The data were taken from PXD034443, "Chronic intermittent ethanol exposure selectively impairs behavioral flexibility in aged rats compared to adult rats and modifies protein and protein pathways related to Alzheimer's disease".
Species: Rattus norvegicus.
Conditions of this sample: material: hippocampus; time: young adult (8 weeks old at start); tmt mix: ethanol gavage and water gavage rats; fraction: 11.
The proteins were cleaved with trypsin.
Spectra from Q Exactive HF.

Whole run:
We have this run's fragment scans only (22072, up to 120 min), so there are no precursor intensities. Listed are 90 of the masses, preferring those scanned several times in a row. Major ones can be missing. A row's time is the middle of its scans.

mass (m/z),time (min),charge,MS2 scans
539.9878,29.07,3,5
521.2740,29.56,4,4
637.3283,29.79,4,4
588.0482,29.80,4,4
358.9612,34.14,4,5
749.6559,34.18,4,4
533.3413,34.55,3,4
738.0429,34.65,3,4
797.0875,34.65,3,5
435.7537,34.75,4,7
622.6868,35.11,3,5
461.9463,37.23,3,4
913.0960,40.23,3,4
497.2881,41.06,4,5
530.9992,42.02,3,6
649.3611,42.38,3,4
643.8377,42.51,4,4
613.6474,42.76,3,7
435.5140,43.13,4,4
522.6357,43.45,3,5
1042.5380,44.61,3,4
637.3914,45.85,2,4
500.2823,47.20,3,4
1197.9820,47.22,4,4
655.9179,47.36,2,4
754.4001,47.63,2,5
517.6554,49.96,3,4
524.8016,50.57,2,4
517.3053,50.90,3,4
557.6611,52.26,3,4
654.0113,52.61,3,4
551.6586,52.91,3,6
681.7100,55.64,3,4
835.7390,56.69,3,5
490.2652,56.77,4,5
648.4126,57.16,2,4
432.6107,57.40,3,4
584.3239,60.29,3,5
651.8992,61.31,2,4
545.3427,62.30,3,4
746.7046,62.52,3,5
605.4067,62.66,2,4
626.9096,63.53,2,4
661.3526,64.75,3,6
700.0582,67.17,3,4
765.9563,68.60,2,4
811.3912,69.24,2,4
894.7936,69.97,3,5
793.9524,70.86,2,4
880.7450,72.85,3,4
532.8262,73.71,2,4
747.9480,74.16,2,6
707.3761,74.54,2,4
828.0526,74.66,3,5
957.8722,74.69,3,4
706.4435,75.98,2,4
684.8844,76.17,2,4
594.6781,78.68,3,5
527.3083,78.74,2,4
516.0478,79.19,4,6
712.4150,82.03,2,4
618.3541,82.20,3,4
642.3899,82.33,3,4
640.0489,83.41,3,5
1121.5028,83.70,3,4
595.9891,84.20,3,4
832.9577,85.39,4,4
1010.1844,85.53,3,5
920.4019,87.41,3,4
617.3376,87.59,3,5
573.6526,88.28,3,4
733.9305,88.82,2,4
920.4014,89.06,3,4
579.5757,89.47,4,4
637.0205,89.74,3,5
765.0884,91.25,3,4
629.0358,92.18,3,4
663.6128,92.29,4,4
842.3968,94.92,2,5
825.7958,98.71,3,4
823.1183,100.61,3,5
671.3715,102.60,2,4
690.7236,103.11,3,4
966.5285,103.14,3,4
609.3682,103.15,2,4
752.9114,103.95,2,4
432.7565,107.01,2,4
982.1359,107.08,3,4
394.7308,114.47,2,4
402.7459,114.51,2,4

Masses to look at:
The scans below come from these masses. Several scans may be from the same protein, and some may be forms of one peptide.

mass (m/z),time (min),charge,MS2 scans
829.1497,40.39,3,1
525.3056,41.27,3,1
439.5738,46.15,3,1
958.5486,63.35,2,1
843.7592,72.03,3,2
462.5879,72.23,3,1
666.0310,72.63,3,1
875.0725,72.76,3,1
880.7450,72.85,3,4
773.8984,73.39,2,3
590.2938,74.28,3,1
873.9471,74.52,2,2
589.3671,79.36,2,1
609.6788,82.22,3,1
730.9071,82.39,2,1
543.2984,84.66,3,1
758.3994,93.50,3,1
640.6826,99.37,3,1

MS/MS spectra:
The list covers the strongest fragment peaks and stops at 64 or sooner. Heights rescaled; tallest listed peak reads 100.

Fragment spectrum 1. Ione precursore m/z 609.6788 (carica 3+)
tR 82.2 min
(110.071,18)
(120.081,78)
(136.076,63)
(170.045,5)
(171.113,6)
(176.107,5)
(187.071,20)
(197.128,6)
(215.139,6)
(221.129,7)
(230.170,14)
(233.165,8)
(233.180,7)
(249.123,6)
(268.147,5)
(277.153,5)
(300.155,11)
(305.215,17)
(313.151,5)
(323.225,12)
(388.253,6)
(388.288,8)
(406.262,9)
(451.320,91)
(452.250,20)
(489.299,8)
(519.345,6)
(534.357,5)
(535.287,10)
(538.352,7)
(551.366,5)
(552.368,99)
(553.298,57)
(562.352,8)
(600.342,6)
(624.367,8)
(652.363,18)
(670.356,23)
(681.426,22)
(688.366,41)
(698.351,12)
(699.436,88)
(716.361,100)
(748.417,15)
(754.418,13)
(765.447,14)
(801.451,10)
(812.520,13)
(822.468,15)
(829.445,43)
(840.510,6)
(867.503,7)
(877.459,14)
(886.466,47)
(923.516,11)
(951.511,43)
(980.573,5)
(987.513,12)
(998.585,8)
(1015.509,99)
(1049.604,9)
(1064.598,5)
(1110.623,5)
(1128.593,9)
Peaks accounted for:
mz,ion
120.081,immonium F
136.076,immonium Y
171.113,internal IG
187.071,internal GE
221.129,internal FT-CO
249.123,internal FT
277.153,internal YI
300.155,internal IGE
305.215,whole tag
451.320,y1
452.250,b1
489.299,b2-CH4SO
534.357,y2-H2O
535.287,b2-H2O
552.368,y2
553.298,b2
652.363,b3-CH4SO
681.426,y3-H2O
688.366,a3
698.351,b3-H2O
699.436,y3
716.361,b3
765.447,b4-CH4SO
801.451,a4
812.520,y4
822.468,b5-CH4SO
829.445,b4
886.466,b5
951.511,b6-CH4SO
980.573,y6-H2O
987.513,a6
998.585,y6
1015.509,b6
1064.598,b7-CH4SO
1128.593,b7
Putative peptide: [+304.2071]-M[+15.9949]TYIGEIFTK[+304.2071] - 0.99
From: Serpin B6 (Serpinb6a, A0ABK0LM84)

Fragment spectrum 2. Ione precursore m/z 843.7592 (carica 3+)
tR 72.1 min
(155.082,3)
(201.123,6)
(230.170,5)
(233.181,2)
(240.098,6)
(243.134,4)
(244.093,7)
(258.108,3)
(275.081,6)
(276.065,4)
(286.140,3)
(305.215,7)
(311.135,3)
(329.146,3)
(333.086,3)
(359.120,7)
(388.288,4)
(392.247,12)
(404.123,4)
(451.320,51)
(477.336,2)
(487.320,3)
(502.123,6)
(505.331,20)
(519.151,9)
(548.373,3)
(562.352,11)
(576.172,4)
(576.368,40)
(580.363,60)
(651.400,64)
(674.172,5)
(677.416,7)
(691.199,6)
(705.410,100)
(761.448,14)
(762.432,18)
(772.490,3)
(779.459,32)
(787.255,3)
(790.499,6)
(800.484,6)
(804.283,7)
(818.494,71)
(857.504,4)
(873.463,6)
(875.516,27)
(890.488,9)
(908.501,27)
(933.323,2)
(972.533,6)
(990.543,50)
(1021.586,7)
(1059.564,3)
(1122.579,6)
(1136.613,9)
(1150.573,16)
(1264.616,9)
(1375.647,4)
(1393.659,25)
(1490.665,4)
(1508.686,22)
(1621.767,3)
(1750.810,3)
Peaks accounted for:
mz,ion
240.098,internal EQ-H2O
243.134,internal EL
244.093,internal NE
258.108,internal EQ
275.081,internal C[+57.0215]N
276.065,internal DC[+57.0215]
286.140,internal LGD
305.215,whole tag
311.135,internal EQA-H2O
329.146,internal EQA
333.086,internal GDC[+57.0215]
359.120,internal NED
392.247,b1
404.123,internal C[+57.0215]NE
451.320,y1
477.336,a2
487.320,b2-H2O
505.331,b2
519.151,internal DC[+57.0215]NE
548.373,a3
562.352,y2-H2O
576.368,b3
580.363,y2
651.400,y3
677.416,a4
705.410,b4
761.448,y4-H2O
762.432,y4-NH3
779.459,y4
790.499,a5
800.484,b5-H2O
818.494,b5
857.504,b6-H2O
875.516,b6
890.488,y5-H2O
908.501,y5
972.533,b7-H2O
990.543,b7
1021.586,y6
1122.579,a8
1136.613,y7
1150.573,b8
1264.616,b9
1375.647,b10-H2O
1393.659,b10
1490.665,b11-H2O
1508.686,b11
1621.767,b12
1750.810,b13
Putative peptide: [+304.2071]-SLAELGDC[+57.0215]NEDLEQAEK[+304.2071] - 0.99
From: Spondin-1 (Spon1, P35446)

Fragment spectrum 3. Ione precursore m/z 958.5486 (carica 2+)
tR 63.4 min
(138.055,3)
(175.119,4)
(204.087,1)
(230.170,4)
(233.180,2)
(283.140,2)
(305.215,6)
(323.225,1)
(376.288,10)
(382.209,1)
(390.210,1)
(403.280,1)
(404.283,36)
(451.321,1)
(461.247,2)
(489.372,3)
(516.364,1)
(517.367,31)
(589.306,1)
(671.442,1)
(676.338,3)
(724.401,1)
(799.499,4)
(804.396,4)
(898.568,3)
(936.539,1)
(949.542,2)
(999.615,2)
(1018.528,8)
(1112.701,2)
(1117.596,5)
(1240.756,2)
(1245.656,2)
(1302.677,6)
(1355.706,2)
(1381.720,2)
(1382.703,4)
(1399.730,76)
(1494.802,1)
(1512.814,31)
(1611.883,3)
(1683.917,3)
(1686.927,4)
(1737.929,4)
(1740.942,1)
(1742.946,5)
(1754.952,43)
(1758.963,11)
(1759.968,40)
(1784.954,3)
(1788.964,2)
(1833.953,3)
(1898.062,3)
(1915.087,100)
Peaks accounted for:
mz,ion
175.119,y1
283.140,internal PGQ
305.215,whole tag
376.288,a1
382.209,internal PGQV
390.210,y3
404.283,b1
461.247,y4
489.372,a2
517.367,b2
589.306,y5
671.442,b4
676.338,y6
799.499,b5
804.396,y7
898.568,b6
949.542,precursor-H2O++
999.615,b7
1018.528,y9
1112.701,b8
1117.596,y10
1240.756,b9
1245.656,y11
1302.677,y12
1381.720,y13-H2O
1382.703,y13-NH3
1399.730,y13
1494.802,y14-H2O
1512.814,y14
Putative peptide: [+304.2071]-VLPGQVTLQSQASQR - 0.99
From: BTB/POZ domain-containing protein 8 (Btbd8, D4A0X3)

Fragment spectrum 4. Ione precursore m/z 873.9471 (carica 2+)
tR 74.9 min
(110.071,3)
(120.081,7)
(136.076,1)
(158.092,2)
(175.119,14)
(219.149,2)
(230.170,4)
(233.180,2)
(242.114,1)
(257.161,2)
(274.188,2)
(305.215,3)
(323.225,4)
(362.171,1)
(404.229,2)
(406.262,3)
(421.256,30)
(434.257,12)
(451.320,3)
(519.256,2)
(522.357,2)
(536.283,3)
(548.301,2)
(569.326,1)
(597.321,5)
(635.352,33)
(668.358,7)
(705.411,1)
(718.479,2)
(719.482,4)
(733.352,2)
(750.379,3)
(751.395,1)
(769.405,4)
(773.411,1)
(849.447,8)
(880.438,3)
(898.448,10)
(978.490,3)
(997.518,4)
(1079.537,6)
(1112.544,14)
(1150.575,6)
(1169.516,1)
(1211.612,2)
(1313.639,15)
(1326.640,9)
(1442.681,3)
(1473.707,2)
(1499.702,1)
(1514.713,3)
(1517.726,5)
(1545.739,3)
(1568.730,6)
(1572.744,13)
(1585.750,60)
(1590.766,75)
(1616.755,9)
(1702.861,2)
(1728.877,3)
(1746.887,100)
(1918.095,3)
Peaks accounted for:
mz,ion
120.081,immonium F
136.076,immonium Y
158.092,y1-NH3
175.119,y1
257.161,y2-NH3
274.188,y2
305.215,whole tag
362.171,internal VDF
404.229,y3-NH3
406.262,a1
421.256,y3
434.257,b1
519.256,y4-NH3
536.283,y4
569.326,a2
597.321,b2
635.352,y5
668.358,b3
733.352,y6-NH3
750.379,y6
751.395,b4-H2O
769.405,b4
849.447,y7
880.438,b5-H2O
898.448,b5
978.490,y8
997.518,b6
1079.537,y9
1112.544,b7
1150.575,y10
1211.612,b8
1313.639,y11
1326.640,b9
1473.707,b10
1746.887,precursor
Putative peptide: [+304.2071]-EYATEVDVDFVR - 0.99
From: AP-2 complex subunit beta (Ap2b1, P62944) (or a close relative)

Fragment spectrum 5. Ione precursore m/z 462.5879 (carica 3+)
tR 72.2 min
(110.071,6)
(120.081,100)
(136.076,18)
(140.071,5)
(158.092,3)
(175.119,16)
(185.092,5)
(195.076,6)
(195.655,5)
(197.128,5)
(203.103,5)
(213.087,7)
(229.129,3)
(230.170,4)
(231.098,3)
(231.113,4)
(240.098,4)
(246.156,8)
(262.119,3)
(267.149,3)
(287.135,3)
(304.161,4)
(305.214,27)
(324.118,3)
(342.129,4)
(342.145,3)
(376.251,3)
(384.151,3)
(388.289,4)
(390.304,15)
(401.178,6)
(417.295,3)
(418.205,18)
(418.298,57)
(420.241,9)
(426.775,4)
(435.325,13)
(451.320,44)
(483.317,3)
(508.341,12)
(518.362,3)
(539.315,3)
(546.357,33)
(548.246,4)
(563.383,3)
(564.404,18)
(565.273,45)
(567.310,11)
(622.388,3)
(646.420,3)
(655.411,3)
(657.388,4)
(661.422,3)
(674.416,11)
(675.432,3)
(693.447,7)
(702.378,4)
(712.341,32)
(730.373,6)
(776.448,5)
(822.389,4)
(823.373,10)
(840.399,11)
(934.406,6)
Peaks accounted for:
mz,ion
120.081,immonium F
158.092,y1-NH3
175.119,y1
262.119,internal FN
287.135,y2-NH3
304.161,y2
305.214,whole tag
390.304,a1
401.178,y3-NH3
418.205,y3
418.298,b1
518.362,a2
546.357,b2
548.246,y4-NH3
565.273,y4
646.420,a3
657.388,b3-NH3
674.416,b3
712.341,y5
822.389,y6-H2O
823.373,y6-NH3
840.399,y6
Putative peptide: [+304.2071]-LQQFFNER - 0.99
From: Unconventional myosin-VI (RGD1560646_predicted, A6I1N7)

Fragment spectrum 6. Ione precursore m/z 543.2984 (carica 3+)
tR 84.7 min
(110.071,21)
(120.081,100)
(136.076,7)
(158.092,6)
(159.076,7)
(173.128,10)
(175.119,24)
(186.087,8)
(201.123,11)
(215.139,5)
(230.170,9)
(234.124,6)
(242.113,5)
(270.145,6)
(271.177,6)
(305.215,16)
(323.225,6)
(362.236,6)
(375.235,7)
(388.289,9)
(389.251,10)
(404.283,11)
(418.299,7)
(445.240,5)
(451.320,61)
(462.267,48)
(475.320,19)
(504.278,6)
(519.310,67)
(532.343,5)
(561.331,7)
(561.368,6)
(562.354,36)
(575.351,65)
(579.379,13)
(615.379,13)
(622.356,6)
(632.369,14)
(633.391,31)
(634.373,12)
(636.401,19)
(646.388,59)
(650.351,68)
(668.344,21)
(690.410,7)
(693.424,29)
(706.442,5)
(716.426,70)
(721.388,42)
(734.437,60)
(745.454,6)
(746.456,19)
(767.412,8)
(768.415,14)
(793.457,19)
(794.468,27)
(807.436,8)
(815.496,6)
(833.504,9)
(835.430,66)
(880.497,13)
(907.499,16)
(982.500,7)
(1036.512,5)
Peaks accounted for:
mz,ion
120.081,immonium F
158.092,y1-NH3
173.128,internal IS-CO
175.119,y1
186.087,internal AN
201.123,internal IS
271.177,y2-NH3
305.215,whole tag
375.235,y3
404.283,b1
445.240,y4-NH3
462.267,y4
519.310,b2
575.351,y5
622.356,a3
646.388,y6
650.351,b3
721.388,b4
793.457,y7
807.436,a5
835.430,b5
907.499,y8
982.500,b6
1036.512,b7-NH3
Putative peptide: [+304.2071]-VDMANFAISSIR - 0.99
From: Similar to RIKEN cDNA C130096D04 gene (Predicted) (Tcp11l1, A6HNU7)

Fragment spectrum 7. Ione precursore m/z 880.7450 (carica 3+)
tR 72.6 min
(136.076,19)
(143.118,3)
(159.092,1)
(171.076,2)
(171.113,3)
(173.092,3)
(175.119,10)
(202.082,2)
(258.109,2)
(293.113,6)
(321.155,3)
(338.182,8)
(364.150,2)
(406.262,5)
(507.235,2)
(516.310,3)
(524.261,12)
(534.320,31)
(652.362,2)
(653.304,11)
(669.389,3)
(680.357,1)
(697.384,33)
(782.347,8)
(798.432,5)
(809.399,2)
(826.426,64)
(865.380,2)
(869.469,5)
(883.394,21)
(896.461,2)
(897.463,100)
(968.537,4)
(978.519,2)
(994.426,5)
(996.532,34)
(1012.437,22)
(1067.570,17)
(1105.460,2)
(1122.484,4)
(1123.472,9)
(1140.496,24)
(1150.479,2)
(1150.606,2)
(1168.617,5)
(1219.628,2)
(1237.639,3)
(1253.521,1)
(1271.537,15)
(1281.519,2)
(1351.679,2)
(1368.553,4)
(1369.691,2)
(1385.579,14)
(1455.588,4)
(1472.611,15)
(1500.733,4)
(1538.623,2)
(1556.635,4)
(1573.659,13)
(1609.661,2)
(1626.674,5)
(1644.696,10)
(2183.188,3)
Peaks accounted for:
mz,ion
136.076,immonium Y
143.118,internal AV-CO
159.092,immonium W
171.113,internal AV
173.092,internal AT
175.119,y1
202.082,internal SN
258.109,internal QE
293.113,internal YE
321.155,y2-NH3
338.182,y2
364.150,internal YEA
406.262,b1
507.235,y3-NH3
516.310,b2-H2O
524.261,y3
534.320,b2
653.304,y4
669.389,a3
680.357,b3-NH3
697.384,b3
782.347,y5
798.432,a4
809.399,b4-NH3
826.426,b4
865.380,y6-H2O
869.469,a5
883.394,y6
897.463,b5
968.537,a6
978.519,b6-H2O
994.426,y7-H2O
996.532,b6
1012.437,y7
1067.570,b7
1122.484,y8-H2O
1123.472,y8-NH3
1140.496,y8
1150.606,b8-H2O
1168.617,b8
1237.639,b9-H2O
1253.521,y9-H2O
1271.537,y9
1351.679,b10-H2O
1368.553,y10-NH3
1369.691,b10
1385.579,y10
1455.588,y11-NH3
1472.611,y11
1500.733,b11
1556.635,y12-NH3
1573.659,y12
1626.674,y13-H2O
1644.696,y13
Putative peptide: [+304.2071]-TQYEAVATSNMQETEEWYR - 0.99
From: Glial fibrillary acidic protein (Gfap, P47819)

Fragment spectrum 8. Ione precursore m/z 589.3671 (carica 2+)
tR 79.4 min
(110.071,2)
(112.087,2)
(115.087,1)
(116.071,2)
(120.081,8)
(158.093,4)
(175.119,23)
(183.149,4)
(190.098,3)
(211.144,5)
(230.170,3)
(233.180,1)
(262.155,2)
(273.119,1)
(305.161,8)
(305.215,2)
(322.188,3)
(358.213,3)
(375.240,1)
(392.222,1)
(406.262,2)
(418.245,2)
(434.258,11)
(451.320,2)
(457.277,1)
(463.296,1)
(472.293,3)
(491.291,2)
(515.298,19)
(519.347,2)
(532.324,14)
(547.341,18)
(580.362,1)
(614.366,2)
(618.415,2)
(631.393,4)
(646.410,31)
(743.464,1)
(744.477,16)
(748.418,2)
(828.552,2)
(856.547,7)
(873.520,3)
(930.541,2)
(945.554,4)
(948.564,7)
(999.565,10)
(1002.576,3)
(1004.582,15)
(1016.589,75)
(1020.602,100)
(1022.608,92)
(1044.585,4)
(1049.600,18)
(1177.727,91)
Peaks accounted for:
mz,ion
112.087,immonium R-NH3
120.081,immonium F
158.093,y1-NH3
175.119,y1
305.161,y2-NH3
305.215,whole tag
322.188,y2
358.213,internal PLF
406.262,a1
418.245,y3-NH3
434.258,b1
515.298,y4-NH3
519.347,a2
532.324,y4
547.341,b2
580.362,precursor-H2O++
614.366,y5-NH3
618.415,a3
631.393,y5
646.410,b3
743.464,b4
744.477,y6
828.552,a5
856.547,b5
1177.727,precursor
Putative peptide: [+304.2071]-EIVPLFR - 0.99
From: Similar to RIKEN cDNA C130096D04 gene (Predicted) (Tcp11l1, A6HNU7)

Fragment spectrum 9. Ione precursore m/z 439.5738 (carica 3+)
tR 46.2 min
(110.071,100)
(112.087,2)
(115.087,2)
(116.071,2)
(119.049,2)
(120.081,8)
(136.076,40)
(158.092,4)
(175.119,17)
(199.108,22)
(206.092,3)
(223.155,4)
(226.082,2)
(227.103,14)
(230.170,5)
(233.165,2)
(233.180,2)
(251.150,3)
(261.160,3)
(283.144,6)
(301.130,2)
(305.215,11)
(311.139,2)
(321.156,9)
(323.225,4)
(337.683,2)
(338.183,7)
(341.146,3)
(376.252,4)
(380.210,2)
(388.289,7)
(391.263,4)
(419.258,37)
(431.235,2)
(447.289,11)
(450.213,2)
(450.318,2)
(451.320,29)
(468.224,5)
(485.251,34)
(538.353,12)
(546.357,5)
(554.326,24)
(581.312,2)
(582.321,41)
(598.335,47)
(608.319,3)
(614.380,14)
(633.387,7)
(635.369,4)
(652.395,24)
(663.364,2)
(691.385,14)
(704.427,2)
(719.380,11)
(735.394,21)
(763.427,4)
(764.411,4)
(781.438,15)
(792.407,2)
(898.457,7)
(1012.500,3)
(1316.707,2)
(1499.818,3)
Peaks accounted for:
mz,ion
110.071,immonium H
112.087,immonium R-NH3
120.081,immonium F
136.076,immonium Y
158.092,y1-NH3
175.119,y1
223.155,internal HI-CO
233.165,internal IF-CO
251.150,internal HI
261.160,internal IF
283.144,internal FY-CO
301.130,internal YH
305.215,whole tag
311.139,internal FY
321.156,y2-NH3
338.183,y2
391.263,a1
419.258,b1
468.224,y3-NH3
485.251,y3
554.326,a2
581.312,y4-NH3
582.321,b2
598.335,y4
691.385,a3
719.380,b3
735.394,y5
898.457,y6
1316.707,precursor
Putative peptide: [+304.2071]-NYHIFYR - 0.99
From: Unconventional myosin-VI (RGD1560646_predicted, A6I1N7)

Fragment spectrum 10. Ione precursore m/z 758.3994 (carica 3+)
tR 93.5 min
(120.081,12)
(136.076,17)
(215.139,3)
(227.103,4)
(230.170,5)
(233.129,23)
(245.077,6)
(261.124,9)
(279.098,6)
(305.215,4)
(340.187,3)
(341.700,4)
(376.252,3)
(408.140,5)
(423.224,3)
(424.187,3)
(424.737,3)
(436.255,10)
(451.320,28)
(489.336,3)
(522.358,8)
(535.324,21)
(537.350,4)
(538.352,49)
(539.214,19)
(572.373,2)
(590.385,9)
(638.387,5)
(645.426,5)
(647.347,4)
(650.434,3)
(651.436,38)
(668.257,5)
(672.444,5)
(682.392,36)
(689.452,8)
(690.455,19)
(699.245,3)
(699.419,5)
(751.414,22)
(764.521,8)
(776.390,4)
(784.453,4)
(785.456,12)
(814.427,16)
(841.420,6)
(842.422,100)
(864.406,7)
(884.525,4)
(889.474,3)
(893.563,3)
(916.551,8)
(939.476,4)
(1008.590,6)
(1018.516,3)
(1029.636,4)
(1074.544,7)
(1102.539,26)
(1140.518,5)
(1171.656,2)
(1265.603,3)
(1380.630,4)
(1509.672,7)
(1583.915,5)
Peaks accounted for:
mz,ion
120.081,immonium F
136.076,immonium Y
233.129,internal PY-CO
245.077,internal DE
261.124,internal PY
279.098,internal YD
305.215,whole tag
408.140,internal YDE
424.187,internal PYY
436.255,b1
451.320,y1
535.324,b2
538.352,y2
539.214,internal PYYD
651.436,y3
668.257,internal PYYDE
682.392,b3
764.521,y4
814.427,a4
842.422,b4
893.563,y5
939.476,b5
1008.590,y6
1074.544,a6
1102.539,b6
1171.656,y7
1265.603,b7
1380.630,b8
1509.672,b9
Putative peptide: [+304.2071]-MVFC[+57.0215]PYYDEILSK[+304.2071] - 0.99
From: Similar to RIKEN cDNA C130096D04 gene (Predicted) (Tcp11l1, A6HNU7)
Another precursor seems to contribute: [+304.2071]-WDEEFEIELEGSQSLR, 3+, precursor 757.71. Ions: y6 647.347, y7 776.390, b4 864.406, y8 889.474, y9 1018.516, b6 1140.518

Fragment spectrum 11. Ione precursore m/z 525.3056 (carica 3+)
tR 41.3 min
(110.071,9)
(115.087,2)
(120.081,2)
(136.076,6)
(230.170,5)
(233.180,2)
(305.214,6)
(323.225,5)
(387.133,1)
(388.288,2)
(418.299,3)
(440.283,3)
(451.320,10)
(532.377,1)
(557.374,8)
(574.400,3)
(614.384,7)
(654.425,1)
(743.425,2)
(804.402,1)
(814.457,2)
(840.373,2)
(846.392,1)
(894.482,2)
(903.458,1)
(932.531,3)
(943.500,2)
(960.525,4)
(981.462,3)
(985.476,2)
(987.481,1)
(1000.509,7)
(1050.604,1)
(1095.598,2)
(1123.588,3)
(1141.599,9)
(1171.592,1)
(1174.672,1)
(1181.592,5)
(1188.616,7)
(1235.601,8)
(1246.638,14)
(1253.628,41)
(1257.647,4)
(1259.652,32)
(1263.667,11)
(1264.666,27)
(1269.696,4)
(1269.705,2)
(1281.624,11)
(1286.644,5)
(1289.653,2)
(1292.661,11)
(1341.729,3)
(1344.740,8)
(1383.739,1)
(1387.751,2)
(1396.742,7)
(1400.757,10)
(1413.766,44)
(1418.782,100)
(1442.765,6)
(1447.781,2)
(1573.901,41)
Peaks accounted for:
mz,ion
136.076,immonium Y
305.214,whole tag
418.299,b1
451.320,y1
557.374,b2-NH3
574.400,b2
614.384,y2
654.425,b3-NH3
743.425,y3
814.457,b4-NH3
903.458,y4
932.531,a5
943.500,b5-NH3
960.525,b5
1000.509,y5
1095.598,a6
1123.588,b6
1573.901,precursor
Putative peptide: [+304.2071]-LRPC[+57.0215]EYK[+304.2071] - 0.90
From: Zinc finger protein neuro-d4 (Dpf1, P56163)

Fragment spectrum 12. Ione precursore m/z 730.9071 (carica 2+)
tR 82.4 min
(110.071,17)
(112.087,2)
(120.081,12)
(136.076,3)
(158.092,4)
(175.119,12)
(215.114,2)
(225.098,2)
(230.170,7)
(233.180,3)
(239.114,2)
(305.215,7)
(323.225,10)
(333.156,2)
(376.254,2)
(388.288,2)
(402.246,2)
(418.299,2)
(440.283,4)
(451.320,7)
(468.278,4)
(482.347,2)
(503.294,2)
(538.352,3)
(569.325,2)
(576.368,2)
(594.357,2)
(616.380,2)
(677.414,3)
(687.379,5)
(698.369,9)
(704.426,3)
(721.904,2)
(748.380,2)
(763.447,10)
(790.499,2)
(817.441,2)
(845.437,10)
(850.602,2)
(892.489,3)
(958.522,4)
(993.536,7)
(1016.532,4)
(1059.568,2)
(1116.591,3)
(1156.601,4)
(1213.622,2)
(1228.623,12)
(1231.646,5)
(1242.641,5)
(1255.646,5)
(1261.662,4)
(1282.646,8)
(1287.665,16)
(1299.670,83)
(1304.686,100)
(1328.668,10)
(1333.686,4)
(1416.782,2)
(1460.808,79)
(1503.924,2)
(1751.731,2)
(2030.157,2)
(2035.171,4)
Peaks accounted for:
mz,ion
112.087,immonium R-NH3
120.081,immonium F
136.076,immonium Y
158.092,y1-NH3
175.119,y1
215.114,y2-NH3
305.215,whole tag
402.246,y4
440.283,a1
468.278,b1
503.294,y5
569.325,b2
616.380,y6
698.369,b3
721.904,precursor-H2O++
763.447,y7
817.441,a4
845.437,b4
892.489,y8
958.522,b5
993.536,y9
1059.568,b6
1116.591,b7
1460.808,precursor
Putative peptide: [+304.2071]-YTEFLTGLGR - 0.99
From: Tuberin (Tsc2, P49816)

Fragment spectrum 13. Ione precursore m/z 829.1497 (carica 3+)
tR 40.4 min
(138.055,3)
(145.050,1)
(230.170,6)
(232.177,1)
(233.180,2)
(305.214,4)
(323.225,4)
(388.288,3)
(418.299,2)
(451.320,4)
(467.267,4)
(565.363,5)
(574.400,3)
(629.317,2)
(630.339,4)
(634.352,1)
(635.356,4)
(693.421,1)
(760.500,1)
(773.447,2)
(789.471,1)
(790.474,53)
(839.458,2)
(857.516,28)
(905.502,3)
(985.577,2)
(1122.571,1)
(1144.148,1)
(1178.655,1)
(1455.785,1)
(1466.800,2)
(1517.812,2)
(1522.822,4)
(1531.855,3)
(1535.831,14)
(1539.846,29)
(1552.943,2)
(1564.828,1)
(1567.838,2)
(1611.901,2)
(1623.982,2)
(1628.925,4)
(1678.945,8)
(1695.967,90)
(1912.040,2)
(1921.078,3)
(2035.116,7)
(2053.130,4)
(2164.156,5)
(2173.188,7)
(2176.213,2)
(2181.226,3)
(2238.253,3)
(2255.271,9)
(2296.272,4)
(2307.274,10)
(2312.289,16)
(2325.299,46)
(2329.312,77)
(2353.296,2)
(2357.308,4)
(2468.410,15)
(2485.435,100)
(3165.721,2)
Peaks accounted for:
mz,ion
305.214,whole tag
418.299,b1
451.320,y1
565.363,y2
574.400,b2
693.421,y3
773.447,y4-NH3
790.474,y4
839.458,internal DQYK[+304.2071]
857.516,b5
905.502,y5
985.577,b6
1611.901,y8-NH3
1628.925,y8
1678.945,b9-NH3
1695.967,b9
1912.040,y11
1921.078,b11
2035.116,b12
2485.435,precursor
Putative peptide: [+304.2071]-IRPADQYK[+304.2071]DPQNK[+304.2071] - 0.99
From: Unconventional myosin-VI (RGD1560646_predicted, A6I1N7)

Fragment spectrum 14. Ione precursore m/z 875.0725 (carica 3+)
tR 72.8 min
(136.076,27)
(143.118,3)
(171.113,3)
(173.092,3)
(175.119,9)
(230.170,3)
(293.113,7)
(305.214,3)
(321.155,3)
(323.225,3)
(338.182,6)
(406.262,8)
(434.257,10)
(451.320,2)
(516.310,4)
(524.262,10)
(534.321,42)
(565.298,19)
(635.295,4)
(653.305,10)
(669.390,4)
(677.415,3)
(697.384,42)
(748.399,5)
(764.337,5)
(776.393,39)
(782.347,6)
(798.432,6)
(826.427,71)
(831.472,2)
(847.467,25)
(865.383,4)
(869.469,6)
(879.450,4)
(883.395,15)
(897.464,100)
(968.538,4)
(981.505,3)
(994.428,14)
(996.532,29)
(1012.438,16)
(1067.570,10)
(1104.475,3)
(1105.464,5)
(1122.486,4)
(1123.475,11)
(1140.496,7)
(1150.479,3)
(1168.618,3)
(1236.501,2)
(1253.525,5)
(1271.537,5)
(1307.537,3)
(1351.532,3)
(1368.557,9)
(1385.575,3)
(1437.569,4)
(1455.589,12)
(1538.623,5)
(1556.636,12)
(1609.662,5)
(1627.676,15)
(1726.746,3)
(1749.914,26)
Compared with scan 7, this peptide measures about 17.02 Da lighter. Shared peaks include scan 7's y2, y3, y4, y5, y6, y7, y8 and y9. Moved by the same mass: that scan's y10 to 1368.557, y11 to 1455.589, y12 to 1556.636, y13 to 1627.676.
Peaks accounted for:
mz,ion
136.076,immonium Y
143.118,internal AV-CO
171.113,internal AV
173.092,internal AT
175.119,y1
293.113,internal YE
305.214,whole tag
321.155,y2-NH3
338.182,y2
406.262,b1
516.310,b2-H2O
524.262,y3
534.321,b2
635.295,y4-H2O
653.305,y4
669.390,a3
697.384,b3
764.337,y5-H2O
782.347,y5
798.432,a4
826.427,b4
865.383,y6-H2O
869.469,a5
879.450,b5-H2O
883.395,y6
897.464,b5
968.538,a6
994.428,y7-H2O
996.532,b6
1012.438,y7
1067.570,b7
1122.486,y8-H2O
1123.475,y8-NH3
1140.496,y8
1168.618,b8
1253.525,y9-H2O
1271.537,y9
1351.532,y10-NH3
1368.557,y10
1437.569,y11-H2O
1455.589,y11
1538.623,y12-H2O
1556.636,y12
1609.662,y13-H2O
1627.676,y13
1726.746,y14
Putative peptide: [+304.2071]-TQYEAVATSN[-17.0265]MQETEEWYR - 0.75; or other - 0.25
From: Glial fibrillary acidic protein (Gfap, P47819), if the peptide is right

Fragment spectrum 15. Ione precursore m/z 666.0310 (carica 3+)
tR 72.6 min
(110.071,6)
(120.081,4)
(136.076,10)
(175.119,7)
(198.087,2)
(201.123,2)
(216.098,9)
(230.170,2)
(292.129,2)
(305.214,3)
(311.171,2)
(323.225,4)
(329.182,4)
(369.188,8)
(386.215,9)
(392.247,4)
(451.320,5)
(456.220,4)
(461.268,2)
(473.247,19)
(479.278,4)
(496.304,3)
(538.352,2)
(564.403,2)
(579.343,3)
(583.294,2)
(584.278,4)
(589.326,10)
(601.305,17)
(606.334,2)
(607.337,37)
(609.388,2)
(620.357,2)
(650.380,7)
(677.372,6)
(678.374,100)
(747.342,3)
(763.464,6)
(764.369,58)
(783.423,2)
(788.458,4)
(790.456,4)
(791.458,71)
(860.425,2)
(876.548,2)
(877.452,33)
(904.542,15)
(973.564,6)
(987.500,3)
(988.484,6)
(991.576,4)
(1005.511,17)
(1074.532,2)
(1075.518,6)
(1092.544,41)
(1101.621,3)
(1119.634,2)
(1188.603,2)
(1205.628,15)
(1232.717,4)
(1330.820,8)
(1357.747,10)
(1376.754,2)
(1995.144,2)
Peaks accounted for:
mz,ion
136.076,immonium Y
175.119,y1
198.087,internal SQ-H2O
201.123,internal LS
216.098,internal SQ
292.129,internal YQ
305.214,whole tag
311.171,internal LSQ-H2O
329.182,internal LSQ
369.188,y3-NH3
386.215,y3
392.247,b1
456.220,y4-NH3
461.268,b2-H2O
473.247,y4
479.278,b2
579.343,a3
583.294,y5-H2O
584.278,y5-NH3
589.326,b3-H2O
601.305,y5
607.337,b3
650.380,a4
678.374,b4
747.342,y6-NH3
763.464,a5
764.369,y6
791.458,b5
860.425,y7-NH3
876.548,a6
877.452,y7
904.542,b6
973.564,b7-H2O
987.500,y8-H2O
988.484,y8-NH3
991.576,b7
1005.511,y8
1074.532,y9-H2O
1075.518,y9-NH3
1092.544,y9
1101.621,b8-H2O
1119.634,b8
1188.603,y10-NH3
1205.628,y10
1232.717,b9
Putative peptide: [+304.2071]-SSQALLSQLYQSPNR - 0.99
From: ELAV-like protein 4 (Elavl4, O09032)

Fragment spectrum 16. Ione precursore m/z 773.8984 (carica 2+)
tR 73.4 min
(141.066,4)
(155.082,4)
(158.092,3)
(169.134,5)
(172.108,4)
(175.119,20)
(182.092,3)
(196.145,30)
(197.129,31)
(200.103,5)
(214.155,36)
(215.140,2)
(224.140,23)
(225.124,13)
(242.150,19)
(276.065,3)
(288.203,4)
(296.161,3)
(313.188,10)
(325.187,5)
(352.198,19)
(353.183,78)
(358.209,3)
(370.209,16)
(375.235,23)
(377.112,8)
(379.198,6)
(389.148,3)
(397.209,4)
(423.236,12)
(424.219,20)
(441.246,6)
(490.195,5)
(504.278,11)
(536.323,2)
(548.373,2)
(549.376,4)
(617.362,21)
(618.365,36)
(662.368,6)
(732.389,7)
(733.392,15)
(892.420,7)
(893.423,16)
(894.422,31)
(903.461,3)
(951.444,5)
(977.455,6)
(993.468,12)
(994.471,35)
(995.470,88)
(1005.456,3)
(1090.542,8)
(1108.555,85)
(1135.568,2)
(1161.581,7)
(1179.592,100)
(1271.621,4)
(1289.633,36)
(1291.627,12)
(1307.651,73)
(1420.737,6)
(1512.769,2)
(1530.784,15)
Peaks accounted for:
mz,ion
158.092,y1-NH3
175.119,y1
214.155,a2
224.140,b2-H2O
225.124,b2-NH3
242.150,b2
288.203,y2
313.188,internal LQA
352.198,b3-H2O
353.183,b3-NH3
358.209,y3-NH3
370.209,b3
375.235,y3
377.112,internal TC[+57.0215]D
389.148,internal C[+57.0215]DL
423.236,b4-H2O
424.219,b4-NH3
441.246,b4
490.195,internal LTC[+57.0215]D
504.278,y4
536.323,b5-H2O
617.362,y5
732.389,y6
892.420,y7
993.468,y8
Putative peptide: QLQALTC[+57.0215]DLESLR - 0.99
From: Glial fibrillary acidic protein (Gfap, P47819)

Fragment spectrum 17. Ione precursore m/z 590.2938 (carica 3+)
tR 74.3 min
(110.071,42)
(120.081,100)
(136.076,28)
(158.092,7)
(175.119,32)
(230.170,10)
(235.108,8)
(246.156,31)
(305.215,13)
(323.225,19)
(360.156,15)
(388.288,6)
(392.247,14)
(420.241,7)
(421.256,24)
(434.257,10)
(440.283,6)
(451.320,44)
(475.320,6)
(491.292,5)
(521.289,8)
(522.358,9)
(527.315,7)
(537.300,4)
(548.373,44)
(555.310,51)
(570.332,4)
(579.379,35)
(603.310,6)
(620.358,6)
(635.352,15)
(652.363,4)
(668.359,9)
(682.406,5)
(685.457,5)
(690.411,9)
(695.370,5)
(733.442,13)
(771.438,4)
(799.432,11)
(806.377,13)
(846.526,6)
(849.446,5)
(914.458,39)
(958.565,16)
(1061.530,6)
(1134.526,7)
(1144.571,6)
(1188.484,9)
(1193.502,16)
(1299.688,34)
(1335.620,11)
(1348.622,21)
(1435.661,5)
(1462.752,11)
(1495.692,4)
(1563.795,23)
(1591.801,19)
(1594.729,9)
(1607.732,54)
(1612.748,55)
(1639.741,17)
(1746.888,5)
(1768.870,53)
Against scan 4, the neutral mass is about 21.98 Da heavier. The peaks in common include that scan's b1, b3, y1, y3, y5 and y7. Shifted by that mass: scan 4's b7 to 1134.526, b9 to 1348.622, b10 to 1495.692, y11 to 1335.620.
Peaks accounted for:
mz,ion
120.081,immonium F
136.076,immonium Y
158.092,y1-NH3
175.119,y1
305.215,whole tag
421.256,y3
434.257,b1
635.352,y5
668.359,b3
849.446,y7
1134.526,b7
1335.620,y11
1348.622,b9
1495.692,b10
1768.870,precursor
Putative peptide: [+304.2071]-EYATEVDVDFVR + a sodium ion in place of a proton (+21.982 Da) (site open) - 0.90
From: AP-2 complex subunit beta (Ap2b1, P62944) (or a close relative)

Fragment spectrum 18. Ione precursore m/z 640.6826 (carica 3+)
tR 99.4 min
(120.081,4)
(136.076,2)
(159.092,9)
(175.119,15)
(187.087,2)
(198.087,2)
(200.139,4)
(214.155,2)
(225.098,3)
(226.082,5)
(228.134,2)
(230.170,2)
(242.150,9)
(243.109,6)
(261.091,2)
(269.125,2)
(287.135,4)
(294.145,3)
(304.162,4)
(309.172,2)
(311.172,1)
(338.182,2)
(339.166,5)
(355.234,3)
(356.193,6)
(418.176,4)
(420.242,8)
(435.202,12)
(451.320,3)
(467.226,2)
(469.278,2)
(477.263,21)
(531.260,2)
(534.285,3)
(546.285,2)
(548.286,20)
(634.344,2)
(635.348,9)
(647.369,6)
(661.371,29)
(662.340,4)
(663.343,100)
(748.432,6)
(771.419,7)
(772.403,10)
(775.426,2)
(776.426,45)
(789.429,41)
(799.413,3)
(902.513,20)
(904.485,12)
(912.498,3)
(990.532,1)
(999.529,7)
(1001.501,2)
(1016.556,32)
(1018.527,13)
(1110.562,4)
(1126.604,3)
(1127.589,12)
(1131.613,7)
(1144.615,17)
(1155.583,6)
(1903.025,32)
Peaks accounted for:
mz,ion
159.092,immonium W
175.119,y1
200.139,internal NL-CO
214.155,internal IQ-CO
228.134,internal NL
242.150,internal IQ
243.109,internal QN
261.091,internal ME
287.135,y2-NH3
304.162,y2
355.234,internal LQL
356.193,internal IQN
418.176,y3-NH3
420.242,b1
435.202,y3
469.278,internal IQNL
477.263,b2
531.260,y4-NH3
548.286,y4
635.348,a3
661.371,y5
663.343,b3
748.432,a4
771.419,y6-H2O
772.403,y6-NH3
776.426,b4
789.429,y6
902.513,y7
904.485,b5
990.532,a6
999.529,y8-NH3
1001.501,b6-NH3
1016.556,y8
1018.527,b6
1126.604,y9-H2O
1127.589,y9-NH3
1131.613,b7
1144.615,y9
Putative peptide: [+304.2071]-DGWIQNLQLLMER - 0.99
From: Tuberin (Tsc2, P49816)

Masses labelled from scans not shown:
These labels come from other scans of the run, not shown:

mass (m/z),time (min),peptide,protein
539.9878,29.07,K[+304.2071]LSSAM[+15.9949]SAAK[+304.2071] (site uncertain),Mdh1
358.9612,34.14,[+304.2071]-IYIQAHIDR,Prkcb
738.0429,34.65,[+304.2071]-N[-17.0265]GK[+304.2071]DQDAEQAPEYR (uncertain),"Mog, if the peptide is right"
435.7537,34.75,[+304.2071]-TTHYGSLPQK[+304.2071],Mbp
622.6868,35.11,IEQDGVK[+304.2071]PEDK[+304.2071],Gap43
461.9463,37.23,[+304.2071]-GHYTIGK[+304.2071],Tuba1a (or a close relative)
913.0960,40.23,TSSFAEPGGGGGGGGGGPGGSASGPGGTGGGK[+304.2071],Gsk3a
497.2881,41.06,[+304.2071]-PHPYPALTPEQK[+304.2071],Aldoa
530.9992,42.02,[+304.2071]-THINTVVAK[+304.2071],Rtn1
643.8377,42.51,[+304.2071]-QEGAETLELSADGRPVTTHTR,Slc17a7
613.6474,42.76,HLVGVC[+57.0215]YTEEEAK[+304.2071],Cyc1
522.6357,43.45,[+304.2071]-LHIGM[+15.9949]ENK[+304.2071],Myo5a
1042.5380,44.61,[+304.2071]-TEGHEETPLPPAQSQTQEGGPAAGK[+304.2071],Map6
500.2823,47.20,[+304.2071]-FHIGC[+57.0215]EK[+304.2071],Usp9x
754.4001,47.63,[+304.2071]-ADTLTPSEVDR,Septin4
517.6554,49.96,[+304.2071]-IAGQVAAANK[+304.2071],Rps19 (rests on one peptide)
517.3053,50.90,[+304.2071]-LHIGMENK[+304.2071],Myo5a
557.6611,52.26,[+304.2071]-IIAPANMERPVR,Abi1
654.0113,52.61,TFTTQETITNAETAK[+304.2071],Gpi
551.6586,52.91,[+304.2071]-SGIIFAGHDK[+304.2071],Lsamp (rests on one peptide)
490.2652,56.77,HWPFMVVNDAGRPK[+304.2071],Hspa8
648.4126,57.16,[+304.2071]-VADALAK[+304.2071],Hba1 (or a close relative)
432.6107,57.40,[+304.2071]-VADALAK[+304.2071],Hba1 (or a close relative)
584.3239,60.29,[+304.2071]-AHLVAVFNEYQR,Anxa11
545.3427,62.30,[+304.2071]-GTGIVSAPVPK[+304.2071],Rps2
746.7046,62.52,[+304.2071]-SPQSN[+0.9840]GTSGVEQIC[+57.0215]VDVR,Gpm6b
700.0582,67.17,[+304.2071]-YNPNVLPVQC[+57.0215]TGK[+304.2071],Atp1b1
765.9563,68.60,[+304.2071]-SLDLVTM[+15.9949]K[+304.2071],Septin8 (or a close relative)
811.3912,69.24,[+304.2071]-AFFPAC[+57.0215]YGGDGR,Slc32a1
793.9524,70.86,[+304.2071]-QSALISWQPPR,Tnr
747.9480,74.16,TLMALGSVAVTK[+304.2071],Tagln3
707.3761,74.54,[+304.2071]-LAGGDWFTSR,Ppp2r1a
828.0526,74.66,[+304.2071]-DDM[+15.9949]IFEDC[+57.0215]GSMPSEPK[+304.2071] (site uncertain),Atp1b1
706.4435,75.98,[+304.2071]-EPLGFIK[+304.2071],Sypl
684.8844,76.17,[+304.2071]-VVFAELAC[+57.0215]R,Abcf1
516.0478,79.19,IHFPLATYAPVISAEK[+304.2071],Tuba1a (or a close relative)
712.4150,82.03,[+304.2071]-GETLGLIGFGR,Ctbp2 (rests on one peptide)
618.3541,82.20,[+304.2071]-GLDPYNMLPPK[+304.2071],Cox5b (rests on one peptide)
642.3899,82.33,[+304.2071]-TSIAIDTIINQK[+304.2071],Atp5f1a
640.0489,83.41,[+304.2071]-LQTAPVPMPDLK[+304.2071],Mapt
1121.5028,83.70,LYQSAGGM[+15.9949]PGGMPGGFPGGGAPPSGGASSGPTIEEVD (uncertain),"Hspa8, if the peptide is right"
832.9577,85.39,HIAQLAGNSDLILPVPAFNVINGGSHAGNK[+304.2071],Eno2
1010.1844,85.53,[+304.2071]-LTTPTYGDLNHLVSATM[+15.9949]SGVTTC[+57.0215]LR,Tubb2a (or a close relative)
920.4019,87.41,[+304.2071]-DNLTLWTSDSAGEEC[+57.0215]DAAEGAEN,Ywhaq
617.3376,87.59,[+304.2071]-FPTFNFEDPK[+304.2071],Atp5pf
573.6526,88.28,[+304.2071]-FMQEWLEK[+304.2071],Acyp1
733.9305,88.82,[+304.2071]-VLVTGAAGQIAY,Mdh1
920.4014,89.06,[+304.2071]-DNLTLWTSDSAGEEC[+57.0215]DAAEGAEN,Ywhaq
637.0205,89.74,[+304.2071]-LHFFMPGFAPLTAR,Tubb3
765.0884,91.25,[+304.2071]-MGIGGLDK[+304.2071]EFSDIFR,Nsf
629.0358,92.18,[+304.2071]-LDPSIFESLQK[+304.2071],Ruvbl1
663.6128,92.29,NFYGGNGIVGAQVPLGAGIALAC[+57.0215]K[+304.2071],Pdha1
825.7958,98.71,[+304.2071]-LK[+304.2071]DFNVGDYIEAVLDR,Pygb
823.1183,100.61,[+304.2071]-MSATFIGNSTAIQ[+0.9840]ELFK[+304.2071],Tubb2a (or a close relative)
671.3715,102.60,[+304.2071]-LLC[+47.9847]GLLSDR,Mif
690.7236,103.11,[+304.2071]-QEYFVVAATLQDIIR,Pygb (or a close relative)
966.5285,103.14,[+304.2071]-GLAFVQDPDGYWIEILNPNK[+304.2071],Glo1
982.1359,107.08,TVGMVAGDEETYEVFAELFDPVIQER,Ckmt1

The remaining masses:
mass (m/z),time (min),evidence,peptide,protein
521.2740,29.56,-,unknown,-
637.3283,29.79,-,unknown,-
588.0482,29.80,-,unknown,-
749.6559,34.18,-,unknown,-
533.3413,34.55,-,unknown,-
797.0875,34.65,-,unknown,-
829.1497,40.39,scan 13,[+304.2071]-IRPADQYK[+304.2071]DPQNK[+304.2071],Unconventional myosin-VI (A6I1N7)
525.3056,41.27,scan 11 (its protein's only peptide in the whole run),[+304.2071]-LRPC[+57.0215]EYK[+304.2071],Dpf1 (rests on one peptide)
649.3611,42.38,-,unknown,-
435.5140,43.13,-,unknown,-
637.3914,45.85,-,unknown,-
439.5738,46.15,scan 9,[+304.2071]-NYHIFYR,Unconventional myosin-VI (A6I1N7)
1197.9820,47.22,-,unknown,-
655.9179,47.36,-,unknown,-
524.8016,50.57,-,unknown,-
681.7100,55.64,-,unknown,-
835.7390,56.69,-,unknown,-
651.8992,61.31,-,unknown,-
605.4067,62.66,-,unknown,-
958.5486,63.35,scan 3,[+304.2071]-VLPGQVTLQSQASQR,Btbd8
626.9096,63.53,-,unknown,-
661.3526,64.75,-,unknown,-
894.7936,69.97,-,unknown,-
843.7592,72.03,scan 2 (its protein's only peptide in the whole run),[+304.2071]-SLAELGDC[+57.0215]NEDLEQAEK[+304.2071],Spon1 (rests on one peptide)
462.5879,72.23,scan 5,[+304.2071]-LQQFFNER,Unconventional myosin-VI (A6I1N7)
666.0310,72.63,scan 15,[+304.2071]-SSQALLSQLYQSPNR,Elavl4
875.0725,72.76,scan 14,[+304.2071]-TQYEAVATSN[-17.0265]MQETEEWYR (uncertain),"Gfap, if the peptide is right"
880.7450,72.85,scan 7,[+304.2071]-TQYEAVATSNMQETEEWYR,Gfap
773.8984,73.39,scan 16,QLQALTC[+57.0215]DLESLR,Gfap
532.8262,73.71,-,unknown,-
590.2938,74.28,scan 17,"[+304.2071]-EYATEVDVDFVR, carrying a sodium ion in place of a proton (+21.982 Da) at an undetermined site",Ap2b1 (or a close relative)
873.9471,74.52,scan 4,[+304.2071]-EYATEVDVDFVR,Ap2b1 (or a close relative)
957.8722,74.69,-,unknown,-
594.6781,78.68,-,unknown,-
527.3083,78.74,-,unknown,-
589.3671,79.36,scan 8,[+304.2071]-EIVPLFR,Tcp11l1
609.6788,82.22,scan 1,[+304.2071]-M[+15.9949]TYIGEIFTK[+304.2071],Serpinb6a
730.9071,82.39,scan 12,[+304.2071]-YTEFLTGLGR,Tsc2
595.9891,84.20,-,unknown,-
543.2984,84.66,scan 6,[+304.2071]-VDMANFAISSIR,Tcp11l1
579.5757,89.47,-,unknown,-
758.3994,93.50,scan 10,[+304.2071]-MVFC[+57.0215]PYYDEILSK[+304.2071],Tcp11l1
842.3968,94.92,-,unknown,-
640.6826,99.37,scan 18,[+304.2071]-DGWIQNLQLLMER,Tsc2
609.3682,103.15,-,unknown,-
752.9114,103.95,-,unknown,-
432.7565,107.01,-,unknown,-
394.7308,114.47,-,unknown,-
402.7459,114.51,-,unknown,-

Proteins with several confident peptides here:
- Scans 5, 9 and 13: 3 peptides of Unconventional myosin-VI (RGD1560646_predicted, A6I1N7). These scans cover residues 162-168, 398-405 and 1071-1083 of its 1180 residues.
- Scans 6, 8 and 10: 3 peptides of Similar to RIKEN cDNA C130096D04 gene (Predicted) (Tcp11l1, A6HNU7). These scans cover residues 207-213, 224-235 and 492-504 of its 509 residues.
- Scans 7 and 16: 2 peptides of Glial fibrillary acidic protein (Gfap, P47819). These scans cover residues 238-256 and 286-298 of its 430 residues. Scan 14 may belong here too.
- Scans 12 and 18: 2 peptides of Tuberin (Tsc2, P49816). These scans cover residues 439-451 and 1573-1582 of its 1809 residues.